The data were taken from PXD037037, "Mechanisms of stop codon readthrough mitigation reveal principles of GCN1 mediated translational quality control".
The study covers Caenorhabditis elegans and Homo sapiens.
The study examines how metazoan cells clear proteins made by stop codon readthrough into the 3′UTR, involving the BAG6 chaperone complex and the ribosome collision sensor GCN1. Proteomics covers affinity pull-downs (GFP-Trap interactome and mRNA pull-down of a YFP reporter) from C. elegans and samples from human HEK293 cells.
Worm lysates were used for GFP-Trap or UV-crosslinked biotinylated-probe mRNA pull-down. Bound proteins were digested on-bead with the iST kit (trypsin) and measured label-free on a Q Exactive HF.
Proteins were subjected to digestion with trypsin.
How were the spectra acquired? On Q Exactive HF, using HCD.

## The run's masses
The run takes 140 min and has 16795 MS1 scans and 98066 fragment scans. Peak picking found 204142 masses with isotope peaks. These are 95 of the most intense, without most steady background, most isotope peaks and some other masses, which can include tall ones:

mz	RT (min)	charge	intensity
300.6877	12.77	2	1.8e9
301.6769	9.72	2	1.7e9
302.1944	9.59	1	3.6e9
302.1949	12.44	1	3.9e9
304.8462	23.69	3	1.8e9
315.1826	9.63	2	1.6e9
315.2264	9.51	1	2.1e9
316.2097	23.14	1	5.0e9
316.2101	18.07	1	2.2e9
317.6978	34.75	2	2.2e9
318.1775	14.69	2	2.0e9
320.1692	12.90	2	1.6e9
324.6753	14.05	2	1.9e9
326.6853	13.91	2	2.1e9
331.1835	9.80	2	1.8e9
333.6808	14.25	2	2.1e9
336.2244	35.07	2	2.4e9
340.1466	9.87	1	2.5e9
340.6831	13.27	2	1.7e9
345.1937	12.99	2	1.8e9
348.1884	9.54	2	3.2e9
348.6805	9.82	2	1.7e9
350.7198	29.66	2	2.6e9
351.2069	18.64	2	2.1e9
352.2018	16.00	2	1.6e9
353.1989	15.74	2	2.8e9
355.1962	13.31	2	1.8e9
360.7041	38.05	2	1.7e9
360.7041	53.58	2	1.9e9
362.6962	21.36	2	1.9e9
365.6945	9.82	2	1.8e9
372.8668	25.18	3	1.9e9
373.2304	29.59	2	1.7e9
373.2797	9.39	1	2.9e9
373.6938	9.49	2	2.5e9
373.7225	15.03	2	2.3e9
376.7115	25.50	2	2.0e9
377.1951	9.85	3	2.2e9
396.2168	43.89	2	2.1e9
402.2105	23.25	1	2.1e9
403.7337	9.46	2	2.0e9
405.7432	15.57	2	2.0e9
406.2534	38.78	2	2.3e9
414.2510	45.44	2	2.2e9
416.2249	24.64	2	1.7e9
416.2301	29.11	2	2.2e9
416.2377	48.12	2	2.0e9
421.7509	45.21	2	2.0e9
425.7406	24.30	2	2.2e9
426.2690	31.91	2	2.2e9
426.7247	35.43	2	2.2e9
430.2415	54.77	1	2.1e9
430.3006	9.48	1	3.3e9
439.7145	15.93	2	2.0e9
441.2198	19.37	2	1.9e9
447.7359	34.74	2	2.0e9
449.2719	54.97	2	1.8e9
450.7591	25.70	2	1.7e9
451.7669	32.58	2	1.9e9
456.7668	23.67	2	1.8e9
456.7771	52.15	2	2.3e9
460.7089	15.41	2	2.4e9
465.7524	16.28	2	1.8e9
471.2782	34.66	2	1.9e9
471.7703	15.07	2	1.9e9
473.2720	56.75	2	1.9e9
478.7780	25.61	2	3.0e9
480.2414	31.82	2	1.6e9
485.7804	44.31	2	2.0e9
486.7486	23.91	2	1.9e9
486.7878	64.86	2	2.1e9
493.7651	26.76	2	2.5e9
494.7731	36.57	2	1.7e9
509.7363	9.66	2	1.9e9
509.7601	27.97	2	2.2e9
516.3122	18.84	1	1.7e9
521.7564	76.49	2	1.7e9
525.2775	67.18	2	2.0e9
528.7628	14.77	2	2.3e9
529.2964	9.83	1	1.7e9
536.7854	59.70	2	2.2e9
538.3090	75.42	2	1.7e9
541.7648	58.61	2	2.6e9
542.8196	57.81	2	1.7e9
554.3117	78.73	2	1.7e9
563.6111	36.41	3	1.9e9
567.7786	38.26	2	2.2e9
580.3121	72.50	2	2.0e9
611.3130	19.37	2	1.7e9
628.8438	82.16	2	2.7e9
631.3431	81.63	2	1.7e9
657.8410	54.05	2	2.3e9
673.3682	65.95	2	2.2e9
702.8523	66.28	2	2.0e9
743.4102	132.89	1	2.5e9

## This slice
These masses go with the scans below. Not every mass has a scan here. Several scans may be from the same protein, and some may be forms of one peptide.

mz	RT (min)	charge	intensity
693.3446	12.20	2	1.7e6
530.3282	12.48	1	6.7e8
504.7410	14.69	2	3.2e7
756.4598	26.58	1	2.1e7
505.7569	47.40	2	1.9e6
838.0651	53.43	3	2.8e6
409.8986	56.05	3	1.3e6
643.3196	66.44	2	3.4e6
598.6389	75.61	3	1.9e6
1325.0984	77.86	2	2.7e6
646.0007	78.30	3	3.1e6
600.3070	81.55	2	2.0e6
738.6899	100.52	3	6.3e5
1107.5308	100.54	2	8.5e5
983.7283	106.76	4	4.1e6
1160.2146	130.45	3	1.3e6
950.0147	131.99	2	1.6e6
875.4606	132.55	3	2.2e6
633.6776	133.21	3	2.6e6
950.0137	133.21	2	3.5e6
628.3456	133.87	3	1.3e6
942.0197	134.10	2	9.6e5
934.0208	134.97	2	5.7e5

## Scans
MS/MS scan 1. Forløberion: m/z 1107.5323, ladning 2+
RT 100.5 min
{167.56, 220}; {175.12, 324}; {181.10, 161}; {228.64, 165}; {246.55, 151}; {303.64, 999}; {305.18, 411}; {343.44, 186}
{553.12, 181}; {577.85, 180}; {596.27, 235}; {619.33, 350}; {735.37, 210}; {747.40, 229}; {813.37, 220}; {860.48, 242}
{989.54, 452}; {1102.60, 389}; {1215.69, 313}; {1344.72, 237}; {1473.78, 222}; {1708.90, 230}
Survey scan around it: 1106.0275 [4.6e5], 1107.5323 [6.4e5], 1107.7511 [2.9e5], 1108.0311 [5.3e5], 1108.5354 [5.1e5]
Peptide matches:
- GTSNM(ox)SFEELLELQSQVGTK (prob. 90%)
Source protein: Ribosomal RNA processing protein 36 homolog (RRP36, Q96EU6, Homo sapiens)
Annotated peaks: [(305.18, "y3"), (619.33, "y6"), (747.40, "y7"), (860.48, "y8"), (989.54, "y9"), (1102.60, "y10"), (1215.69, "y11"), (1344.72, "y12"), (1473.78, "y13")]

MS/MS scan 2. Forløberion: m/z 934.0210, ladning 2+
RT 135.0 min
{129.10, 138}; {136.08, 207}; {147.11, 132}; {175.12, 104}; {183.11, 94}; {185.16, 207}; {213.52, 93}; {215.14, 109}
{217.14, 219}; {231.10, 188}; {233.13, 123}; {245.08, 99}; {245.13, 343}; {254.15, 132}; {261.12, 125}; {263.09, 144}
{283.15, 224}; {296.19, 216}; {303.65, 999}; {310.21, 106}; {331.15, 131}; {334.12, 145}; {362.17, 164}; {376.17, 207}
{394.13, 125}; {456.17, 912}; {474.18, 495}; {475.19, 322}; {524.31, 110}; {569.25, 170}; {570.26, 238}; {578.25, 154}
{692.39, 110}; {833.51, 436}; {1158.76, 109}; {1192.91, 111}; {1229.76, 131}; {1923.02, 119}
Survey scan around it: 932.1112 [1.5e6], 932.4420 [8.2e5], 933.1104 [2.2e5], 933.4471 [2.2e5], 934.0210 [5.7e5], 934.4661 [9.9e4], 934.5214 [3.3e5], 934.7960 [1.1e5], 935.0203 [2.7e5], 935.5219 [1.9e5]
Peptide matches:
- MLMMMALLVPLVYTIK (prob. 90%)
Source protein: Cytochrome c1, heme protein, mitochondrial (CYC1, P08574, Homo sapiens)
Annotated peaks: [(129.10, "y1-H2O"), (136.08, "imm(Y)"), (147.11, "y1"), (217.14, "a2"), (245.13, "b2"), (310.21, "internal LVP"), (334.12, "internal MMA"), (376.17, "b3"), (394.13, "internal MMM"), (524.31, "y4"), (833.51, "y7"), (1158.76, "y10")]

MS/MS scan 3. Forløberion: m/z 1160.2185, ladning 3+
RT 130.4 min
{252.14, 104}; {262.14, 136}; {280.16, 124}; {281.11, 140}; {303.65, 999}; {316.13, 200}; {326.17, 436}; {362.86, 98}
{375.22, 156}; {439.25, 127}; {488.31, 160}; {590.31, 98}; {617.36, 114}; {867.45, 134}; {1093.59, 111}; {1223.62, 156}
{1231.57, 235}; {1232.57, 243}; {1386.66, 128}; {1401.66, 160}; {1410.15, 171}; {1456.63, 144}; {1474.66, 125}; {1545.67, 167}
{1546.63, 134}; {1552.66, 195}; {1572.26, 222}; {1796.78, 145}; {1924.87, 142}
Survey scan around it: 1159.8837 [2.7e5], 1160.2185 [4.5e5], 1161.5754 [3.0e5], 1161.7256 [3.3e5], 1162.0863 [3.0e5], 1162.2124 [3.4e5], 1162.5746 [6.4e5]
Peptide matches:
- VSM(ox)PVELNEPLNTLQHLC(cam)EEMEYSELLDK selected as M+2 (prob. 85%)
Source protein: Oxysterol-binding protein-related protein 6 (OSBPL6, Q9BZF3, Homo sapiens)
Annotated peaks: [(262.14, "y2"), (316.13, "b3-H2O"), (326.17, "internal PVE"), (375.22, "y3"), (488.31, "y4"), (617.36, "y5"), (867.45, "y7"), (1231.57, "y20^2+"), (1232.57, "b21-NH3^2+"), (1545.67, "y12"), (1572.26, "y26^2+")]

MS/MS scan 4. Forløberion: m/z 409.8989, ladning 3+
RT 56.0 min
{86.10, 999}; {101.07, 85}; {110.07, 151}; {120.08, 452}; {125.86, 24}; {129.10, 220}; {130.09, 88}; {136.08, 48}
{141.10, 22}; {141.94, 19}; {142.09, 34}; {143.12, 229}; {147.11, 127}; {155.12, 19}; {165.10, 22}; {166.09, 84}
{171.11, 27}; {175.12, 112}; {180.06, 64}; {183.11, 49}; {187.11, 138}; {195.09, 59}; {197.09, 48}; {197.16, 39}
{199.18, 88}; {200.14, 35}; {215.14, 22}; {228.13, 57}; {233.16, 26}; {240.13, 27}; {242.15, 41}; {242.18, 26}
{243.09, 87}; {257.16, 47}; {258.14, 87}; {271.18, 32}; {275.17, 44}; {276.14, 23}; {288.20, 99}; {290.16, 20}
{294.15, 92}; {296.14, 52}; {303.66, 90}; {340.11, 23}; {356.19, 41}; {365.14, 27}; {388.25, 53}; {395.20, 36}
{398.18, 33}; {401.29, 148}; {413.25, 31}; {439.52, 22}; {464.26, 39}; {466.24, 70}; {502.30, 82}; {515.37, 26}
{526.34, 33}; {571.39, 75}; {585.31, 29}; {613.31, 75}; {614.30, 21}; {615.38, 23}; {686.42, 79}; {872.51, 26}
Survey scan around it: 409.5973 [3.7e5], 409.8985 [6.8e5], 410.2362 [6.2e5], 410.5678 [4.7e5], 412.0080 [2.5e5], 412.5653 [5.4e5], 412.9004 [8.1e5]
Peptide matches:
- GTHVAFLNLQK (prob. 99%)
Source protein: TBC1 domain family member 31 (TBC1D31, Q96DN5, Homo sapiens)
Annotated peaks: [(86.10, "imm(L/I)"), (101.07, "imm(Q)"), (110.07, "imm(H)"), (120.08, "imm(F)"), (129.10, "y1-H2O"), (130.09, "y1-NH3"), (143.12, "internal VA-CO"), (147.11, "y1"), (171.11, "internal VA"), (200.14, "internal LN-CO"), (228.13, "internal LN"), (242.15, "internal LQ"), (257.16, "y2-H2O"), (258.14, "y2-NH3"), (275.17, "y2"), (296.14, "b3"), (356.19, "internal NLQ"), (388.25, "y3"), (395.20, "b4"), (466.24, "b5"), (502.30, "y4"), (585.31, "a6"), (613.31, "b6"), (615.38, "y5")]

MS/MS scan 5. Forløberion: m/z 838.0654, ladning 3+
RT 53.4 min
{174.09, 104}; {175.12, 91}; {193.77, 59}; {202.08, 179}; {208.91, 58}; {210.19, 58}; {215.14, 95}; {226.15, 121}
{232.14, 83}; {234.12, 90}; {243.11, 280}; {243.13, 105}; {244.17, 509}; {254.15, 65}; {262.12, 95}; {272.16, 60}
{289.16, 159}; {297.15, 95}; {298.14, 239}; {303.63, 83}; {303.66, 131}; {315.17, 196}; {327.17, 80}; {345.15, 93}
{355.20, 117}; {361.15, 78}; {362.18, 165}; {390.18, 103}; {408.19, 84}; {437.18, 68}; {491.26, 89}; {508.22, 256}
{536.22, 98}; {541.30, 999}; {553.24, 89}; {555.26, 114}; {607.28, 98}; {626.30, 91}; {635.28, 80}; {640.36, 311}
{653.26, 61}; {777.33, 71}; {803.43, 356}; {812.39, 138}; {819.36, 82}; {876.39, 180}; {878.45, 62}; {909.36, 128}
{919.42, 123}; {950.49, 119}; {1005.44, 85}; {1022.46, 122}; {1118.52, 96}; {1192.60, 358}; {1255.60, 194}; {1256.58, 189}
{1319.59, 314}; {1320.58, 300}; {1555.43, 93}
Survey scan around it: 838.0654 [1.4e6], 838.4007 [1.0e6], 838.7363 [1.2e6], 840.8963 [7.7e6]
Peptide matches: not identified

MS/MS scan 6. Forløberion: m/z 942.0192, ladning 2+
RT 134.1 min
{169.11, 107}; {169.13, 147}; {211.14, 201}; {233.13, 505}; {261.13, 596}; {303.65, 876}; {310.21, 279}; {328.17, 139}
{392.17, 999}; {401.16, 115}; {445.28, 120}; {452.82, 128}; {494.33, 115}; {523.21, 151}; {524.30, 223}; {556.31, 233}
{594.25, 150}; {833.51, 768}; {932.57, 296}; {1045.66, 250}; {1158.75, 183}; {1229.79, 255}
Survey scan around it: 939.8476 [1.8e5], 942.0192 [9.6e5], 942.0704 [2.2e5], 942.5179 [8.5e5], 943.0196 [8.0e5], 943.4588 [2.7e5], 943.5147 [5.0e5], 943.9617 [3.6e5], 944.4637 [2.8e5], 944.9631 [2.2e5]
Compared with scan 2, the neutral mass is about 16.00 Da heavier. Recurring here: that scan's y4, y7 and y10. Shifted by that mass: scan 2's b2 to 261.13, b3 to 392.17.
Peptide matches:
- M(ox)LMMMALLVPLVYTIK (prob. 95%)
Source protein: Cytochrome c1, heme protein, mitochondrial (CYC1, P08574, Homo sapiens)
Annotated peaks: [(211.14, "internal PL"), (233.13, "a2"), (261.13, "b2"), (310.21, "internal LVP"), (328.17, "b3-CH4SO"), (392.17, "b3"), (523.21, "b4"), (524.30, "y4"), (833.51, "y7"), (932.57, "y8"), (1045.66, "y9"), (1158.75, "y10"), (1229.79, "y11")]

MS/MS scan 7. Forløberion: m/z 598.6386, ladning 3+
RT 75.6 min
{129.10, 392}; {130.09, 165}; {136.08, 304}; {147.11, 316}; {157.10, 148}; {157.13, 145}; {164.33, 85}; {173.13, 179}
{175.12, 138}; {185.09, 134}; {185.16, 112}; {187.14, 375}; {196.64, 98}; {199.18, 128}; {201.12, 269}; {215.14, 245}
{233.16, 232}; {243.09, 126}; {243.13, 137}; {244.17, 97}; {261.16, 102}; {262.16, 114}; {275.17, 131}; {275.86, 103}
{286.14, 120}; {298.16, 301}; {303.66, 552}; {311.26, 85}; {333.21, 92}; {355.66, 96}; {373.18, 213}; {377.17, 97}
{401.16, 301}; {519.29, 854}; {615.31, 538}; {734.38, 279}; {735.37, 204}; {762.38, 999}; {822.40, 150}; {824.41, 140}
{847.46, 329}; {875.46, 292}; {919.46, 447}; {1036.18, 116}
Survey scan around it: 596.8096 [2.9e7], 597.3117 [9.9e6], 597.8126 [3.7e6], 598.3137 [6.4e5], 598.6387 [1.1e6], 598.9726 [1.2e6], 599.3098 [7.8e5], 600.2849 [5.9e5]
Peptide matches:
- IDRTEFIPSTDPFQK (prob. 99%)
Source protein: Coiled-coil domain-containing protein 134 (CCDC134, Q9H6E4, Homo sapiens)
Annotated peaks: [(129.10, "y1-H2O"), (130.09, "y1-NH3"), (147.11, "y1"), (157.10, "internal PS-CO"), (185.09, "internal PS"), (201.12, "a2"), (233.16, "internal FI-CO"), (261.16, "internal FI"), (275.17, "y2"), (286.14, "internal PST"), (373.18, "b6-NH3^2+"), (401.16, "internal PSTD"), (519.29, "y4"), (615.31, "b5"), (734.38, "a6"), (735.37, "y6"), (762.38, "b6"), (822.40, "y7"), (824.41, "b14^2+"), (847.46, "a7"), (875.46, "b7"), (919.46, "y8")]

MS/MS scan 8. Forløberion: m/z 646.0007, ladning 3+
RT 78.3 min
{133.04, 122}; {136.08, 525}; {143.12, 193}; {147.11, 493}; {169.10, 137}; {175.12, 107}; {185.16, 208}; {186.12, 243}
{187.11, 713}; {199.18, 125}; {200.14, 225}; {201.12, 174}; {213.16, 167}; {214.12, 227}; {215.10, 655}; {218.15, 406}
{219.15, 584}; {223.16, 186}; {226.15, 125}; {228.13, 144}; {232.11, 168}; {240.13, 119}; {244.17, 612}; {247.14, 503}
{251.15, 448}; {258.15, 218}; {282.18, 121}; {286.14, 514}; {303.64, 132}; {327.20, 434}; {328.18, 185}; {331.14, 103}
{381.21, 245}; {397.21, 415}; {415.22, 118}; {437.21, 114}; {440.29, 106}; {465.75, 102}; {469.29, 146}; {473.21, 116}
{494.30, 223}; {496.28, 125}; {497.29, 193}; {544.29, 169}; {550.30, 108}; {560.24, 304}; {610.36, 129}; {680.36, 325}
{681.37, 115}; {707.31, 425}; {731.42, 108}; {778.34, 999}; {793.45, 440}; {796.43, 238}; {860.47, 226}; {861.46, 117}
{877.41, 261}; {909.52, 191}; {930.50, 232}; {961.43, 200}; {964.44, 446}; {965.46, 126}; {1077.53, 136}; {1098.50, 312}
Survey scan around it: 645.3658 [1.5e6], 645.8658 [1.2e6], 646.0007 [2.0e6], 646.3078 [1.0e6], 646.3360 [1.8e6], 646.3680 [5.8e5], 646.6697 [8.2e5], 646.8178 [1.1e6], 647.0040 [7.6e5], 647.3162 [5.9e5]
Peptide matches:
- DGIIVNIIHNTSDYHPK (prob. 90%)
Source protein: TBC1 domain family member 31 (TBC1D31, Q96DN5, Homo sapiens)
Annotated peaks: [(136.08, "imm(Y)"), (147.11, "y1"), (226.15, "y2-H2O"), (244.17, "y2"), (258.15, "a3"), (286.14, "b3"), (381.21, "b4-H2O"), (544.29, "y4"), (961.43, "y8"), (1098.50, "y9")]
Looks chimeric with: VFLHLADIYAK, charge 2, m/z 645.37; its peaks: y2 218.15, b2 247.14, y4 494.30, b4 497.29, y6 680.36, y7 793.45, b7 796.43, b8 909.52, y8 930.50

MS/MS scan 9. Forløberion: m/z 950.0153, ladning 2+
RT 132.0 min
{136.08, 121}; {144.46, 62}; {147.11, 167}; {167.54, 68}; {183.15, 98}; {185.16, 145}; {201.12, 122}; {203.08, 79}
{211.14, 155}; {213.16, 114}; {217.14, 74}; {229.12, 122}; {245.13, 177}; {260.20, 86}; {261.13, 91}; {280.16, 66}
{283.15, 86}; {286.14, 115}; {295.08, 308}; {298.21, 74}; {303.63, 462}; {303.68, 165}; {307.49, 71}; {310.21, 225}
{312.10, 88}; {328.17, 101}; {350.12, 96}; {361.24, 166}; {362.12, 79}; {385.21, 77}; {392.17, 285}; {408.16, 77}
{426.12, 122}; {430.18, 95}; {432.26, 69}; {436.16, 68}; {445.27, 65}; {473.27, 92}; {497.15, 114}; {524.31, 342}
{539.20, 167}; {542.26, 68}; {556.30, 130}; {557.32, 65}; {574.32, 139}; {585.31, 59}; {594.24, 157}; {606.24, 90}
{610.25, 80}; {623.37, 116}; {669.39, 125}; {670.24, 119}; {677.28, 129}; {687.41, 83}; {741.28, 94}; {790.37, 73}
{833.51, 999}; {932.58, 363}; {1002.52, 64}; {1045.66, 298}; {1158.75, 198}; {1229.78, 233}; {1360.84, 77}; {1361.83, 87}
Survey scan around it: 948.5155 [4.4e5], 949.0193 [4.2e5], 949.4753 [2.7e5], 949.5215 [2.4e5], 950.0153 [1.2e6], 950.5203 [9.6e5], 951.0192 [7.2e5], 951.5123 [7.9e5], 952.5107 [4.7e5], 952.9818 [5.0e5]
Compared with scan 6, this peptide measures about 15.99 Da heavier. Recurring here: scan 6's b3, y4, y7, y8, y9, y10 and y11. Moved by the same mass: that scan's b4 to 539.20.
Peptide matches:
- MLM(ox)M(ox)MALLVPLVYTIK (prob. 60%)
- M(ox)LMM(ox)MALLVPLVYTIK (prob. 30%)
- M(ox)LM(ox)MMALLVPLVYTIK (prob. 10%)
Source protein: Cytochrome c1, heme protein, mitochondrial (CYC1, P08574, Homo sapiens)
Annotated peaks for the first candidate: [(136.08, "imm(Y)"), (147.11, "y1"), (183.15, "internal PL-CO"), (185.16, "internal LV-CO"), (203.08, "internal MA"), (211.14, "internal PL"), (213.16, "internal LV"), (217.14, "a2"), (245.13, "b2"), (260.20, "y2"), (261.13, "internal LM(ox)"), (295.08, "internal M(ox)M(ox)"), (298.21, "internal ALL"), (310.21, "internal LVP"), (328.17, "b3-CH4SO"), (350.12, "internal M(ox)MA"), (361.24, "y3"), (392.17, "b3"), (408.16, "internal LM(ox)M(ox)"), (426.12, "internal M(ox)M(ox)M"), (473.27, "internal PLVY"), (497.15, "internal M(ox)M(ox)MA"), (524.31, "y4"), (539.20, "b4"), (574.32, "internal PLVYT"), (606.24, "b5-CH4SO"), (623.37, "y5"), (670.24, "b5"), (677.28, "b6-CH4SO"), (687.41, "internal PLVYTI"), (741.28, "b6"), (790.37, "b7-CH4SO"), (833.51, "y7"), (932.58, "y8"), (1002.52, "b9-CH4SO"), (1045.66, "y9"), (1158.75, "y10"), (1229.78, "y11"), (1360.84, "y12")]

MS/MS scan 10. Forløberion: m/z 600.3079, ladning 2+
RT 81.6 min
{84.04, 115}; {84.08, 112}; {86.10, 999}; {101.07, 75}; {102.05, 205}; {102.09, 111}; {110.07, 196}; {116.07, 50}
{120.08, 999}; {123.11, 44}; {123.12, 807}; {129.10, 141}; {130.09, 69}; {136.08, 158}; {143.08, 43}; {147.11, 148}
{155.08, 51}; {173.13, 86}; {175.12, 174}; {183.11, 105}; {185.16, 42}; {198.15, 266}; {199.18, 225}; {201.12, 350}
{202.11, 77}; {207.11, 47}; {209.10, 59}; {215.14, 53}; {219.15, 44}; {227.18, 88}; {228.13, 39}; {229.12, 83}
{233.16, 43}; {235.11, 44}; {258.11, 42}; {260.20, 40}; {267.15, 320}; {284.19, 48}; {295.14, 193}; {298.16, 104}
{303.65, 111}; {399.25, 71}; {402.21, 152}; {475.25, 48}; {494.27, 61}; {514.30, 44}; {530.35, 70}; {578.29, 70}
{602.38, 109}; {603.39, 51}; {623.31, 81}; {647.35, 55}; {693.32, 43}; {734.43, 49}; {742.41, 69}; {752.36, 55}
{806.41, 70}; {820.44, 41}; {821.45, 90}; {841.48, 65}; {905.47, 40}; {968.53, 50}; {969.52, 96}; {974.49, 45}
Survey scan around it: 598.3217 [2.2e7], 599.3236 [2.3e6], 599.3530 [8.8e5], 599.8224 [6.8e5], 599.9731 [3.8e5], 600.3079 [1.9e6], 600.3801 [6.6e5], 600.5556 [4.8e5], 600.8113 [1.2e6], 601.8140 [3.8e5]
Peptide matches:
- FFVLDNGM(ox)LK (prob. 99%)
Source protein: Oxysterol-binding protein-related protein 6 (OSBPL6, Q9BZF3, Homo sapiens)
Annotated peaks: [(84.08, "imm(K-NH3)"), (86.10, "imm(L/I)"), (120.08, "imm(F)"), (129.10, "y1-H2O"), (130.09, "y1-NH3"), (147.11, "y1"), (260.20, "y2"), (267.15, "a2"), (295.14, "b2"), (514.30, "y5-CH4SO"), (578.29, "y5"), (693.32, "y6"), (742.41, "y7-CH4SO"), (806.41, "y7"), (841.48, "y8-CH4SO"), (905.47, "y8")]

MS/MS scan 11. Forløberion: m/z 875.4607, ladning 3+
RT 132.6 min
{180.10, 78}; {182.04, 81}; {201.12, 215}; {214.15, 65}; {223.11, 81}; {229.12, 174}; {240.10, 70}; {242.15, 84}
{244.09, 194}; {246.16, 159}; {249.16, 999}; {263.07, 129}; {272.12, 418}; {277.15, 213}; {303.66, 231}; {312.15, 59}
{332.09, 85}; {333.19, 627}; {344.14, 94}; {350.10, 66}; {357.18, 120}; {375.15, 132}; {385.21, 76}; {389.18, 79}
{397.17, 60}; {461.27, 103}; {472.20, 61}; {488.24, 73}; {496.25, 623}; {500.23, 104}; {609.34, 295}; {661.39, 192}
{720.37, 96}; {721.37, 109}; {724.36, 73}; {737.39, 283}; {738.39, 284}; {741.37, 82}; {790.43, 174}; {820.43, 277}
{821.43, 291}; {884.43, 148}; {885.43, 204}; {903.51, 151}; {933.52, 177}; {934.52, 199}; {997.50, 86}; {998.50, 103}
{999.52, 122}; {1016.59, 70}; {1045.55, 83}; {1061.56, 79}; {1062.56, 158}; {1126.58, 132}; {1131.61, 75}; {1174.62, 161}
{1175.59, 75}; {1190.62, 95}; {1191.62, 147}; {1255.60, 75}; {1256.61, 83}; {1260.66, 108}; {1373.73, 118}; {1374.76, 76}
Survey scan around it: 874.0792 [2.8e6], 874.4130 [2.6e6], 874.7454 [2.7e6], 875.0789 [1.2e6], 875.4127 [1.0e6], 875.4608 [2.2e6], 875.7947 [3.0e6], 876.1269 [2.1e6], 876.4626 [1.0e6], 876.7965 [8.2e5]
Peptide matches:
- YITGTDILDMKLEDILESINSIK (prob. 90%)
Source protein: Transmembrane emp24 domain-containing protein 5 (TMED5, Q9Y3A6, Homo sapiens)
Annotated peaks: [(249.16, "a2"), (277.15, "b2"), (375.15, "internal TGTD"), (461.27, "y4"), (661.39, "y6"), (790.43, "y7"), (903.51, "y8"), (1016.59, "y9"), (1131.61, "y10"), (1174.62, "y21^2+"), (1260.66, "y11"), (1373.73, "y12")]

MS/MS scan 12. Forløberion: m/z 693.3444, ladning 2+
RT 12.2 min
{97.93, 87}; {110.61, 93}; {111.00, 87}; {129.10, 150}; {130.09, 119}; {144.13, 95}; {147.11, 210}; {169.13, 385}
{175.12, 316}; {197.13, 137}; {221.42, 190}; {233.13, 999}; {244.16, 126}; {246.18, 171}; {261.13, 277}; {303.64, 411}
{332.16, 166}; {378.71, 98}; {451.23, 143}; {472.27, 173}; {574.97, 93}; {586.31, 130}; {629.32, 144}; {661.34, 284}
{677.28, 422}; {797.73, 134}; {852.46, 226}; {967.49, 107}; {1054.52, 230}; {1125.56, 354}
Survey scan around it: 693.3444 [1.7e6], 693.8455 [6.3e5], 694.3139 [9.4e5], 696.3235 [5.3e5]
Peptide matches:
- M(ox)IASDSHRPEVK (prob. 99%)
Source protein: Bcl-2-associated transcription factor 1 (BCLAF1, Q9NYF8, Homo sapiens)
Annotated peaks: [(129.10, "y1-H2O"), (130.09, "y1-NH3"), (147.11, "y1"), (197.13, "b2-CH4SO"), (233.13, "a2"), (246.18, "y2"), (261.13, "b2"), (332.16, "b3"), (472.27, "y4"), (661.34, "p-CH4SO^2+"), (852.46, "y7"), (967.49, "y8"), (1054.52, "y9"), (1125.56, "y10")]

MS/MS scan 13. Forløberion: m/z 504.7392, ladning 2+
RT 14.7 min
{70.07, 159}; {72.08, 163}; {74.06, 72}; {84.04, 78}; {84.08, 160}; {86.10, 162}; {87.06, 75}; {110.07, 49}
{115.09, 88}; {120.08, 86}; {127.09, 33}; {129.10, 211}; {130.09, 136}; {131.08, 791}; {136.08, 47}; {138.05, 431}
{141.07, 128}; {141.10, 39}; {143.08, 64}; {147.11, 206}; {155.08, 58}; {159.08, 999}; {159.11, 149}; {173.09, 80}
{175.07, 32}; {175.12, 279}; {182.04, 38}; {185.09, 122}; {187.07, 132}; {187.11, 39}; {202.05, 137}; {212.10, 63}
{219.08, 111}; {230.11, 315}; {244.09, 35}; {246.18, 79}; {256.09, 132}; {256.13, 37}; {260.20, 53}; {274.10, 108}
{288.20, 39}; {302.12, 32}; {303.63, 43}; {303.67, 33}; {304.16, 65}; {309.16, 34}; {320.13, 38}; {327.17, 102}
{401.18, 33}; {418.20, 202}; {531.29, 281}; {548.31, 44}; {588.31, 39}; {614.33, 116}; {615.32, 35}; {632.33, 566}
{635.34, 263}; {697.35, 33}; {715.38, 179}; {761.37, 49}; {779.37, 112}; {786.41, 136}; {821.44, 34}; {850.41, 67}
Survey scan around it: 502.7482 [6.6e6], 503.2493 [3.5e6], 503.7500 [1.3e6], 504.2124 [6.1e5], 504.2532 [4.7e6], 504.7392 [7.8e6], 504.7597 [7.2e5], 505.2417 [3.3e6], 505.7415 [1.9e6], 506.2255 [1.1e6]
Peptide matches:
- SAAM(ox)TLNER (prob. 99%)
Source protein: Bcl-2-associated transcription factor 1 (BCLAF1, Q9NYF8, Homo sapiens)
Annotated peaks: [(74.06, "imm(T)"), (84.04, "imm(E-H2O)"), (86.10, "imm(L/I)"), (87.06, "imm(N)"), (115.09, "internal AA-CO"), (131.08, "a2"), (141.07, "b2-H2O"), (143.08, "internal AA"), (159.08, "b2"), (175.12, "y1"), (212.10, "b3-H2O"), (219.08, "internal AM(ox)"), (230.11, "b3"), (244.09, "internal NE"), (302.12, "internal AM(ox)T-H2O"), (304.16, "y2"), (320.13, "internal AM(ox)T"), (401.18, "y3-NH3"), (418.20, "y3"), (531.29, "y4"), (614.33, "y5-H2O"), (632.33, "y5"), (715.38, "y6-CH4SO"), (761.37, "y6-H2O"), (779.37, "y6"), (786.41, "y7-CH4SO"), (850.41, "y7")]

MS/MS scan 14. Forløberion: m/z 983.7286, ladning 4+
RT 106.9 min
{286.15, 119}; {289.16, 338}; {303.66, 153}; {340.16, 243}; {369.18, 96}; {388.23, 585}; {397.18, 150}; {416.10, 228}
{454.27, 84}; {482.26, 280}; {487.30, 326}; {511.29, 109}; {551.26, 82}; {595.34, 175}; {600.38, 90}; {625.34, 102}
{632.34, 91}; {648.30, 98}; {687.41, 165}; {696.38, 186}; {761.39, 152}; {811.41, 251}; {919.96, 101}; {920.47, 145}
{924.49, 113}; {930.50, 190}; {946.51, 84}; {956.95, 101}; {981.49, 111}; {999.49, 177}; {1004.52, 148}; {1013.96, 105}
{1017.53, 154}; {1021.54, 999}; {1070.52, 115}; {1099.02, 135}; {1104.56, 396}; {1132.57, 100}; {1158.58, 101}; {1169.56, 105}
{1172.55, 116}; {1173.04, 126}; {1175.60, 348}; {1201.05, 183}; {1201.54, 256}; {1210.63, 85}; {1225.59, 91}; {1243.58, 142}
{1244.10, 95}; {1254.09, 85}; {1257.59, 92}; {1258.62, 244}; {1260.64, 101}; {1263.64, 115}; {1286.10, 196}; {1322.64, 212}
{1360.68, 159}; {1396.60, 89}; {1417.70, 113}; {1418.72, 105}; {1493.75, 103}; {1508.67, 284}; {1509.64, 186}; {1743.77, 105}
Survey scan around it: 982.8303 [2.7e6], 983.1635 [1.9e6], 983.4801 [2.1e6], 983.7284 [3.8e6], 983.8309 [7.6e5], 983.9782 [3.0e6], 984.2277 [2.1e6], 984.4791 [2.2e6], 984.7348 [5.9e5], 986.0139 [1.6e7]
Peptide matches:
- VETSEHFRIDGPVISESTPIAETIM(ox)ASSNESLVVNR selected as M+1 (prob. 90%)
Source protein: Lamina-associated polypeptide 2, isoforms beta/gamma (TMPO, P42167, Homo sapiens)
Annotated peaks: [(289.16, "y2"), (369.18, "internal DGPV"), (388.23, "y3"), (487.30, "y4"), (600.38, "y5"), (687.41, "y6"), (930.50, "y8"), (1017.53, "y9"), (1104.56, "y10"), (1158.58, "y11-NH3"), (1175.60, "y11"), (1322.64, "y12"), (1417.70, "y13-H2O")]

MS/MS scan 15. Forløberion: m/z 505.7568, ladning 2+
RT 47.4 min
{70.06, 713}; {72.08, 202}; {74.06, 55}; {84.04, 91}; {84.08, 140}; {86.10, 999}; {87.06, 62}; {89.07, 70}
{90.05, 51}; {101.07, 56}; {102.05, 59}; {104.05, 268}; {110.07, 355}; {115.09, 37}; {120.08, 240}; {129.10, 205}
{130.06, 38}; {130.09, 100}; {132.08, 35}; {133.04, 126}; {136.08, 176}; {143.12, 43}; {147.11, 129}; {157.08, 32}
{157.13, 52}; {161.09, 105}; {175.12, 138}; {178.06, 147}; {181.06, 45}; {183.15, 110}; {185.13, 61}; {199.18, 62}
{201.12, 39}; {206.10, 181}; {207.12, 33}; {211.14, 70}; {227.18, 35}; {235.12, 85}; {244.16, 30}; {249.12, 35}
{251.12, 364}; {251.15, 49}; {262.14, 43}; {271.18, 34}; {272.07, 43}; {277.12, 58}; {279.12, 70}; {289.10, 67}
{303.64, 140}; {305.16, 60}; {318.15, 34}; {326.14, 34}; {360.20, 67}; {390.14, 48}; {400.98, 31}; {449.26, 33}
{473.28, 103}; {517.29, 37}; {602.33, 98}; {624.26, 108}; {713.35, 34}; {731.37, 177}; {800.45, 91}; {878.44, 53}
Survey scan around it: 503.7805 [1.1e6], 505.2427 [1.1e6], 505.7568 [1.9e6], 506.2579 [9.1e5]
Peptide matches:
- C(cam)QTPHLLAA (prob. 90%)
Source protein: TBC1 domain family member 31 (TBC1D31, Q96DN5, Homo sapiens)
Annotated peaks: [(70.06, "imm(P)"), (74.06, "imm(T)"), (84.04, "imm(Q-NH3)"), (86.10, "imm(L/I)"), (90.05, "y1"), (101.07, "imm(Q)"), (110.07, "imm(H)"), (133.04, "a1"), (161.09, "y2"), (272.07, "b2-NH3"), (289.10, "b2"), (390.14, "b3"), (624.26, "b5")]
Looks chimeric with: MFEELGQR, charge 2, m/z 505.24; its peaks: y1 175.12, b2 279.12, y3 360.20, y4 473.28, y5 602.33, y6 731.37, y7 878.44

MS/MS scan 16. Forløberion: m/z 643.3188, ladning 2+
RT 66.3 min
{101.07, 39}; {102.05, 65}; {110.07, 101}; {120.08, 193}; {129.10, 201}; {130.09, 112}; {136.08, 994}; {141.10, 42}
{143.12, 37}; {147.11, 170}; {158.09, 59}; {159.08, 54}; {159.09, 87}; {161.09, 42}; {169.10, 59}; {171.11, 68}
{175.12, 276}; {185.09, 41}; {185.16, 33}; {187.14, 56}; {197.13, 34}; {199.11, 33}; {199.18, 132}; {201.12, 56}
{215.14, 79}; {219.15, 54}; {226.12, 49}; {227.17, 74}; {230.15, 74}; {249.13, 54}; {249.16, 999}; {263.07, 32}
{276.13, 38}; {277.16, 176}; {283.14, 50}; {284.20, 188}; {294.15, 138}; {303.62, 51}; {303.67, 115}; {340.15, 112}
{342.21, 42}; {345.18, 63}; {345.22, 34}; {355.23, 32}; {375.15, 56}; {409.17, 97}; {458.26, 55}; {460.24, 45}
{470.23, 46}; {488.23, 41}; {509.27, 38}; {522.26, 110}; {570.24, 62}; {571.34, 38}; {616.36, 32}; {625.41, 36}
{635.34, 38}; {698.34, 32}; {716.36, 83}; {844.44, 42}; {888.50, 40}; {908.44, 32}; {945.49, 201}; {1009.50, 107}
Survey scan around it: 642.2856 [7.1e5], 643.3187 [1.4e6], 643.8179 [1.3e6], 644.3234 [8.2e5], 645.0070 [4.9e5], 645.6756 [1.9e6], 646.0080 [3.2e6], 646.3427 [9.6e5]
Peptide matches:
- YITGTDILDM(ox)K (prob. 99%)
Source protein: Transmembrane emp24 domain-containing protein 5 (TMED5, Q9Y3A6, Homo sapiens)
Annotated peaks: [(129.10, "y1-H2O"), (130.09, "y1-NH3"), (136.08, "imm(Y)"), (147.11, "y1"), (159.08, "internal TG"), (187.14, "internal IT-CO"), (197.13, "internal IT-H2O"), (199.18, "internal IL-CO"), (215.14, "internal IT"), (227.17, "internal IL"), (230.15, "y2-CH4SO"), (249.16, "a2"), (277.16, "b2"), (294.15, "y2"), (345.18, "y3-CH4SO"), (375.15, "internal TGTD"), (409.17, "y3"), (458.26, "y4-CH4SO"), (522.26, "y4"), (571.34, "y5-CH4SO"), (635.34, "y5"), (844.44, "y8-CH4SO"), (908.44, "y8"), (945.49, "y9-CH4SO")]

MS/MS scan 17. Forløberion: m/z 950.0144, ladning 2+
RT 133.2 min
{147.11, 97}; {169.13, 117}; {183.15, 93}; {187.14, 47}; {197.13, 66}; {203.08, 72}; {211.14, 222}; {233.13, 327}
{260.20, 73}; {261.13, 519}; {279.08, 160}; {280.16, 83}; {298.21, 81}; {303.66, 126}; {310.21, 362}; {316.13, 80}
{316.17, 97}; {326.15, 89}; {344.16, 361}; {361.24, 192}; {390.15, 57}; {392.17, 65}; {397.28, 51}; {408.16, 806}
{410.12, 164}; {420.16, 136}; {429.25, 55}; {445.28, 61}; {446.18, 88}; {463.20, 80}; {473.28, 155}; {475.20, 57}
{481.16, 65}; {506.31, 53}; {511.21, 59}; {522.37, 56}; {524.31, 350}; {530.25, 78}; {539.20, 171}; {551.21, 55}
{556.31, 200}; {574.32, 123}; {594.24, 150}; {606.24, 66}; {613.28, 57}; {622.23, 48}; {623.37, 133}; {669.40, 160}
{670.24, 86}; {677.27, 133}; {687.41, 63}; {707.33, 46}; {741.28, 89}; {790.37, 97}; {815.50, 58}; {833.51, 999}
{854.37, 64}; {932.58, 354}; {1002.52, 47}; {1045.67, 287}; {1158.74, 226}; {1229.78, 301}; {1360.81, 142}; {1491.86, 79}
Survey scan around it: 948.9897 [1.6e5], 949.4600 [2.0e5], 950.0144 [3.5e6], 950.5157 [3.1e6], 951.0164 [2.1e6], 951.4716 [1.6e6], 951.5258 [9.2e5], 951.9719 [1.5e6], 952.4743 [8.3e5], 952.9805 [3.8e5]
Compared with scan 6, this peptide measures about 15.99 Da heavier. Recurring here: scan 6's b2, y4, y7, y8, y9, y10 and y11. Moved by the same mass: that scan's b3 to 408.16, b4 to 539.20.
Peptide matches:
- M(ox)LM(ox)MMALLVPLVYTIK (prob. 99%)
Source protein: Cytochrome c1, heme protein, mitochondrial (CYC1, P08574, Homo sapiens)
Annotated peaks: [(147.11, "y1"), (183.15, "internal PL-CO"), (197.13, "b2-CH4SO"), (203.08, "internal MA"), (211.14, "internal PL"), (233.13, "a2"), (260.20, "y2"), (261.13, "b2"), (279.08, "internal M(ox)M"), (298.21, "internal ALL"), (310.21, "internal LVP"), (316.17, "internal MAL"), (344.16, "b3-CH4SO"), (361.24, "y3"), (390.15, "b3-H2O"), (392.17, "internal LM(ox)M"), (397.28, "internal ALLV"), (408.16, "b3"), (410.12, "internal M(ox)MM"), (429.25, "internal MALL"), (475.20, "b4-CH4SO"), (481.16, "internal M(ox)MMA"), (511.21, "a4"), (524.31, "y4"), (539.20, "b4"), (574.32, "internal PLVYT"), (606.24, "b5-CH4SO"), (623.37, "y5"), (670.24, "b5"), (677.27, "b6-CH4SO"), (687.41, "internal PLVYTI"), (741.28, "b6"), (790.37, "b7-CH4SO"), (815.50, "y7-H2O"), (833.51, "y7"), (854.37, "b7"), (932.58, "y8"), (1002.52, "b9-CH4SO"), (1045.67, "y9"), (1158.74, "y10"), (1229.78, "y11"), (1360.81, "y12"), (1491.86, "y13")]

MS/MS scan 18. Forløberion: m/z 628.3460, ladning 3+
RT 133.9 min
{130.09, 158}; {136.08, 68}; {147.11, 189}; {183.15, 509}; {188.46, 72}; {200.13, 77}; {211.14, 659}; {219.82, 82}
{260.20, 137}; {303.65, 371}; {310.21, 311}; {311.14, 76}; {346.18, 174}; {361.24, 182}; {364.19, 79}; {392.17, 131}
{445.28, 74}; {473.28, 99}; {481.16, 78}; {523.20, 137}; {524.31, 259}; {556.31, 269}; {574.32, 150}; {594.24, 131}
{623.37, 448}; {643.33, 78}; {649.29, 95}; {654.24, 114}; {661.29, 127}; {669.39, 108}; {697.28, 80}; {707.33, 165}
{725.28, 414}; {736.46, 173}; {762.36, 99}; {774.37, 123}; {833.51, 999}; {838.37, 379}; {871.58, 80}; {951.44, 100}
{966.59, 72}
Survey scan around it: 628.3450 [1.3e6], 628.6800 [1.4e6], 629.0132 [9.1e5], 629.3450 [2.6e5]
The same neutral mass as scan 6, in a different charge state and at about the same time. A modification may sit on another residue here, which would move the fragments between the two sites. The peaks in common include that scan's b3, b4, y4 and y7.
Peptide matches:
- MLM(ox)MMALLVPLVYTIK (prob. 50%)
- M(ox)LMMMALLVPLVYTIK (prob. 40%)
Source protein: Cytochrome c1, heme protein, mitochondrial (CYC1, P08574, Homo sapiens)
Annotated peaks for the first candidate: [(130.09, "y1-NH3"), (136.08, "imm(Y)"), (147.11, "y1"), (183.15, "internal PL-CO"), (211.14, "internal PL"), (260.20, "y2"), (310.21, "internal LVP"), (346.18, "internal VYT-H2O"), (361.24, "y3"), (364.19, "internal VYT"), (392.17, "b3"), (523.20, "b4"), (524.31, "y4"), (574.32, "internal PLVYT"), (623.37, "y5"), (654.24, "b5"), (661.29, "b6-CH4SO"), (725.28, "b6"), (736.46, "y6"), (774.37, "b7-CH4SO"), (833.51, "y7"), (838.37, "b7"), (951.44, "b8")]

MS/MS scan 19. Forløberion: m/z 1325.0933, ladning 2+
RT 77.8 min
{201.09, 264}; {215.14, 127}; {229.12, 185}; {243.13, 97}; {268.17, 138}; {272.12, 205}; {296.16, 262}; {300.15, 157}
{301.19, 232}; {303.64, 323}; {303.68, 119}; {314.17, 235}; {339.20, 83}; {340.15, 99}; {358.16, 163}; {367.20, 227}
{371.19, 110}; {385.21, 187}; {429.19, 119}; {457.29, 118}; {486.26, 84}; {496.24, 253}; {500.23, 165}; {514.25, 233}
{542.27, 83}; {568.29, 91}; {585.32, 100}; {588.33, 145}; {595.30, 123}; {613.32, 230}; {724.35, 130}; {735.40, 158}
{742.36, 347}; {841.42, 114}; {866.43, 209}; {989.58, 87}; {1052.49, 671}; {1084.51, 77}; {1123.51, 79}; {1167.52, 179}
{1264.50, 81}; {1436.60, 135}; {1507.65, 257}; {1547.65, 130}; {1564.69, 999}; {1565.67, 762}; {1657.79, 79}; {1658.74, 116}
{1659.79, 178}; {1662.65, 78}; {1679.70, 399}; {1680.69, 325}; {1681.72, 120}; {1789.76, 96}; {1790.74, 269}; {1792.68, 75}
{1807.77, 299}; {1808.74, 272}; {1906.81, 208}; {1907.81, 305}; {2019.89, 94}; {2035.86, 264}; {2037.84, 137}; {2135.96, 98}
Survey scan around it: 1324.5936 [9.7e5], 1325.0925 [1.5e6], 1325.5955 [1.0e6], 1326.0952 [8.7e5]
Peptide matches:
- ELAAEVEVQDGPNEDGEMFMRPGK selected as M+1 (prob. 90%)
Source protein: Cytochrome c1, heme protein, mitochondrial (CYC1, P08574, Homo sapiens)
Annotated peaks: [(201.09, "internal AE"), (215.14, "a2"), (229.12, "internal EV"), (243.13, "b2"), (272.12, "internal AAE"), (296.16, "b3-H2O"), (300.15, "internal AEV"), (301.19, "y3"), (314.17, "b3"), (340.15, "internal EVE-H2O"), (358.16, "internal EVE"), (367.20, "b4-H2O"), (385.21, "b4"), (429.19, "internal AEVE"), (457.29, "y4"), (486.26, "a5"), (496.24, "b5-H2O"), (514.25, "b5"), (585.32, "a6"), (588.33, "y5"), (595.30, "b6-H2O"), (613.32, "b6"), (724.35, "b7-H2O"), (735.40, "y6"), (742.36, "b7"), (841.42, "b8"), (866.43, "y7"), (1052.49, "y9"), (1084.51, "b10"), (1123.51, "b11-H2O"), (1167.52, "y10"), (1507.65, "y13"), (1547.65, "y14-NH3"), (1564.69, "y14"), (1662.65, "y15-NH3"), (1679.70, "y15"), (1789.76, "y16-H2O"), (1790.74, "y16-NH3"), (1807.77, "y16"), (1906.81, "y17"), (1907.81, "y17 iso1"), (2035.86, "y18")]

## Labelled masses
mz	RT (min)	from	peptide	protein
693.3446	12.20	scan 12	M(ox)IASDSHRPEVK	BCLAF1
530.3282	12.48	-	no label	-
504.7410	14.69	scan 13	SAAM(ox)TLNER	BCLAF1
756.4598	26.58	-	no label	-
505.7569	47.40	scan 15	C(cam)QTPHLLAA	TBC1D31
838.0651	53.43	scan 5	no label	-
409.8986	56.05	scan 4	GTHVAFLNLQK	TBC1D31
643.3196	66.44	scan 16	YITGTDILDM(ox)K	TMED5
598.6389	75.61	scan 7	IDRTEFIPSTDPFQK	CCDC134
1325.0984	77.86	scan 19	ELAAEVEVQDGPNEDGEMFMRPGK selected as M+1	CYC1
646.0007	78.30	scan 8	DGIIVNIIHNTSDYHPK	TBC1D31
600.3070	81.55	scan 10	FFVLDNGM(ox)LK	OSBPL6
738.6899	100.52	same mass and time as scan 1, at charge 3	GTSNM(ox)SFEELLELQSQVGTK	RRP36
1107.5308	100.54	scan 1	GTSNM(ox)SFEELLELQSQVGTK	RRP36
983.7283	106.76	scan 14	VETSEHFRIDGPVISESTPIAETIM(ox)ASSNESLVVNR selected as M+1	TMPO
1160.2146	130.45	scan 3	VSM(ox)PVELNEPLNTLQHLC(cam)EEMEYSELLDK selected as M+2	OSBPL6
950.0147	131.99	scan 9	MLM(ox)M(ox)MALLVPLVYTIK (site uncertain)	CYC1
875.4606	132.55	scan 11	YITGTDILDMKLEDILESINSIK	TMED5
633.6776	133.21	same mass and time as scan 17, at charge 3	M(ox)LM(ox)MMALLVPLVYTIK	CYC1
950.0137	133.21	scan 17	M(ox)LM(ox)MMALLVPLVYTIK	CYC1
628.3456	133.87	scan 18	MLM(ox)MMALLVPLVYTIK (site uncertain)	CYC1
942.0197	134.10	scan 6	M(ox)LMMMALLVPLVYTIK	CYC1
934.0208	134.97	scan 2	MLMMMALLVPLVYTIK	CYC1

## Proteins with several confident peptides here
- Scans 2, 6, 9, 17, 18 and 19: 2 peptides of Cytochrome c1, heme protein, mitochondrial (CYC1, P08574, Homo sapiens). These scans cover residues 147-170 and 292-307 of its 325 residues.
- Scans 3 and 10: 2 peptides of Oxysterol-binding protein-related protein 6 (OSBPL6, Q9BZF3, Homo sapiens). These scans cover residues 108-117 and 586-614 of its 934 residues.
- Scans 4, 8 and 15: 3 peptides of TBC1 domain family member 31 (TBC1D31, Q96DN5, Homo sapiens). These scans cover residues 25-41, 454-464 and 1058-1066 of its 1066 residues.
- Scans 11 and 16: 2 peptides of Transmembrane emp24 domain-containing protein 5 (TMED5, Q9Y3A6, Homo sapiens). These scans cover residues 142-164 of its 229 residues.
- Scans 12 and 13: 2 peptides of Bcl-2-associated transcription factor 1 (BCLAF1, Q9NYF8, Homo sapiens). These scans cover residues 537-548 and 623-631 of its 920 residues.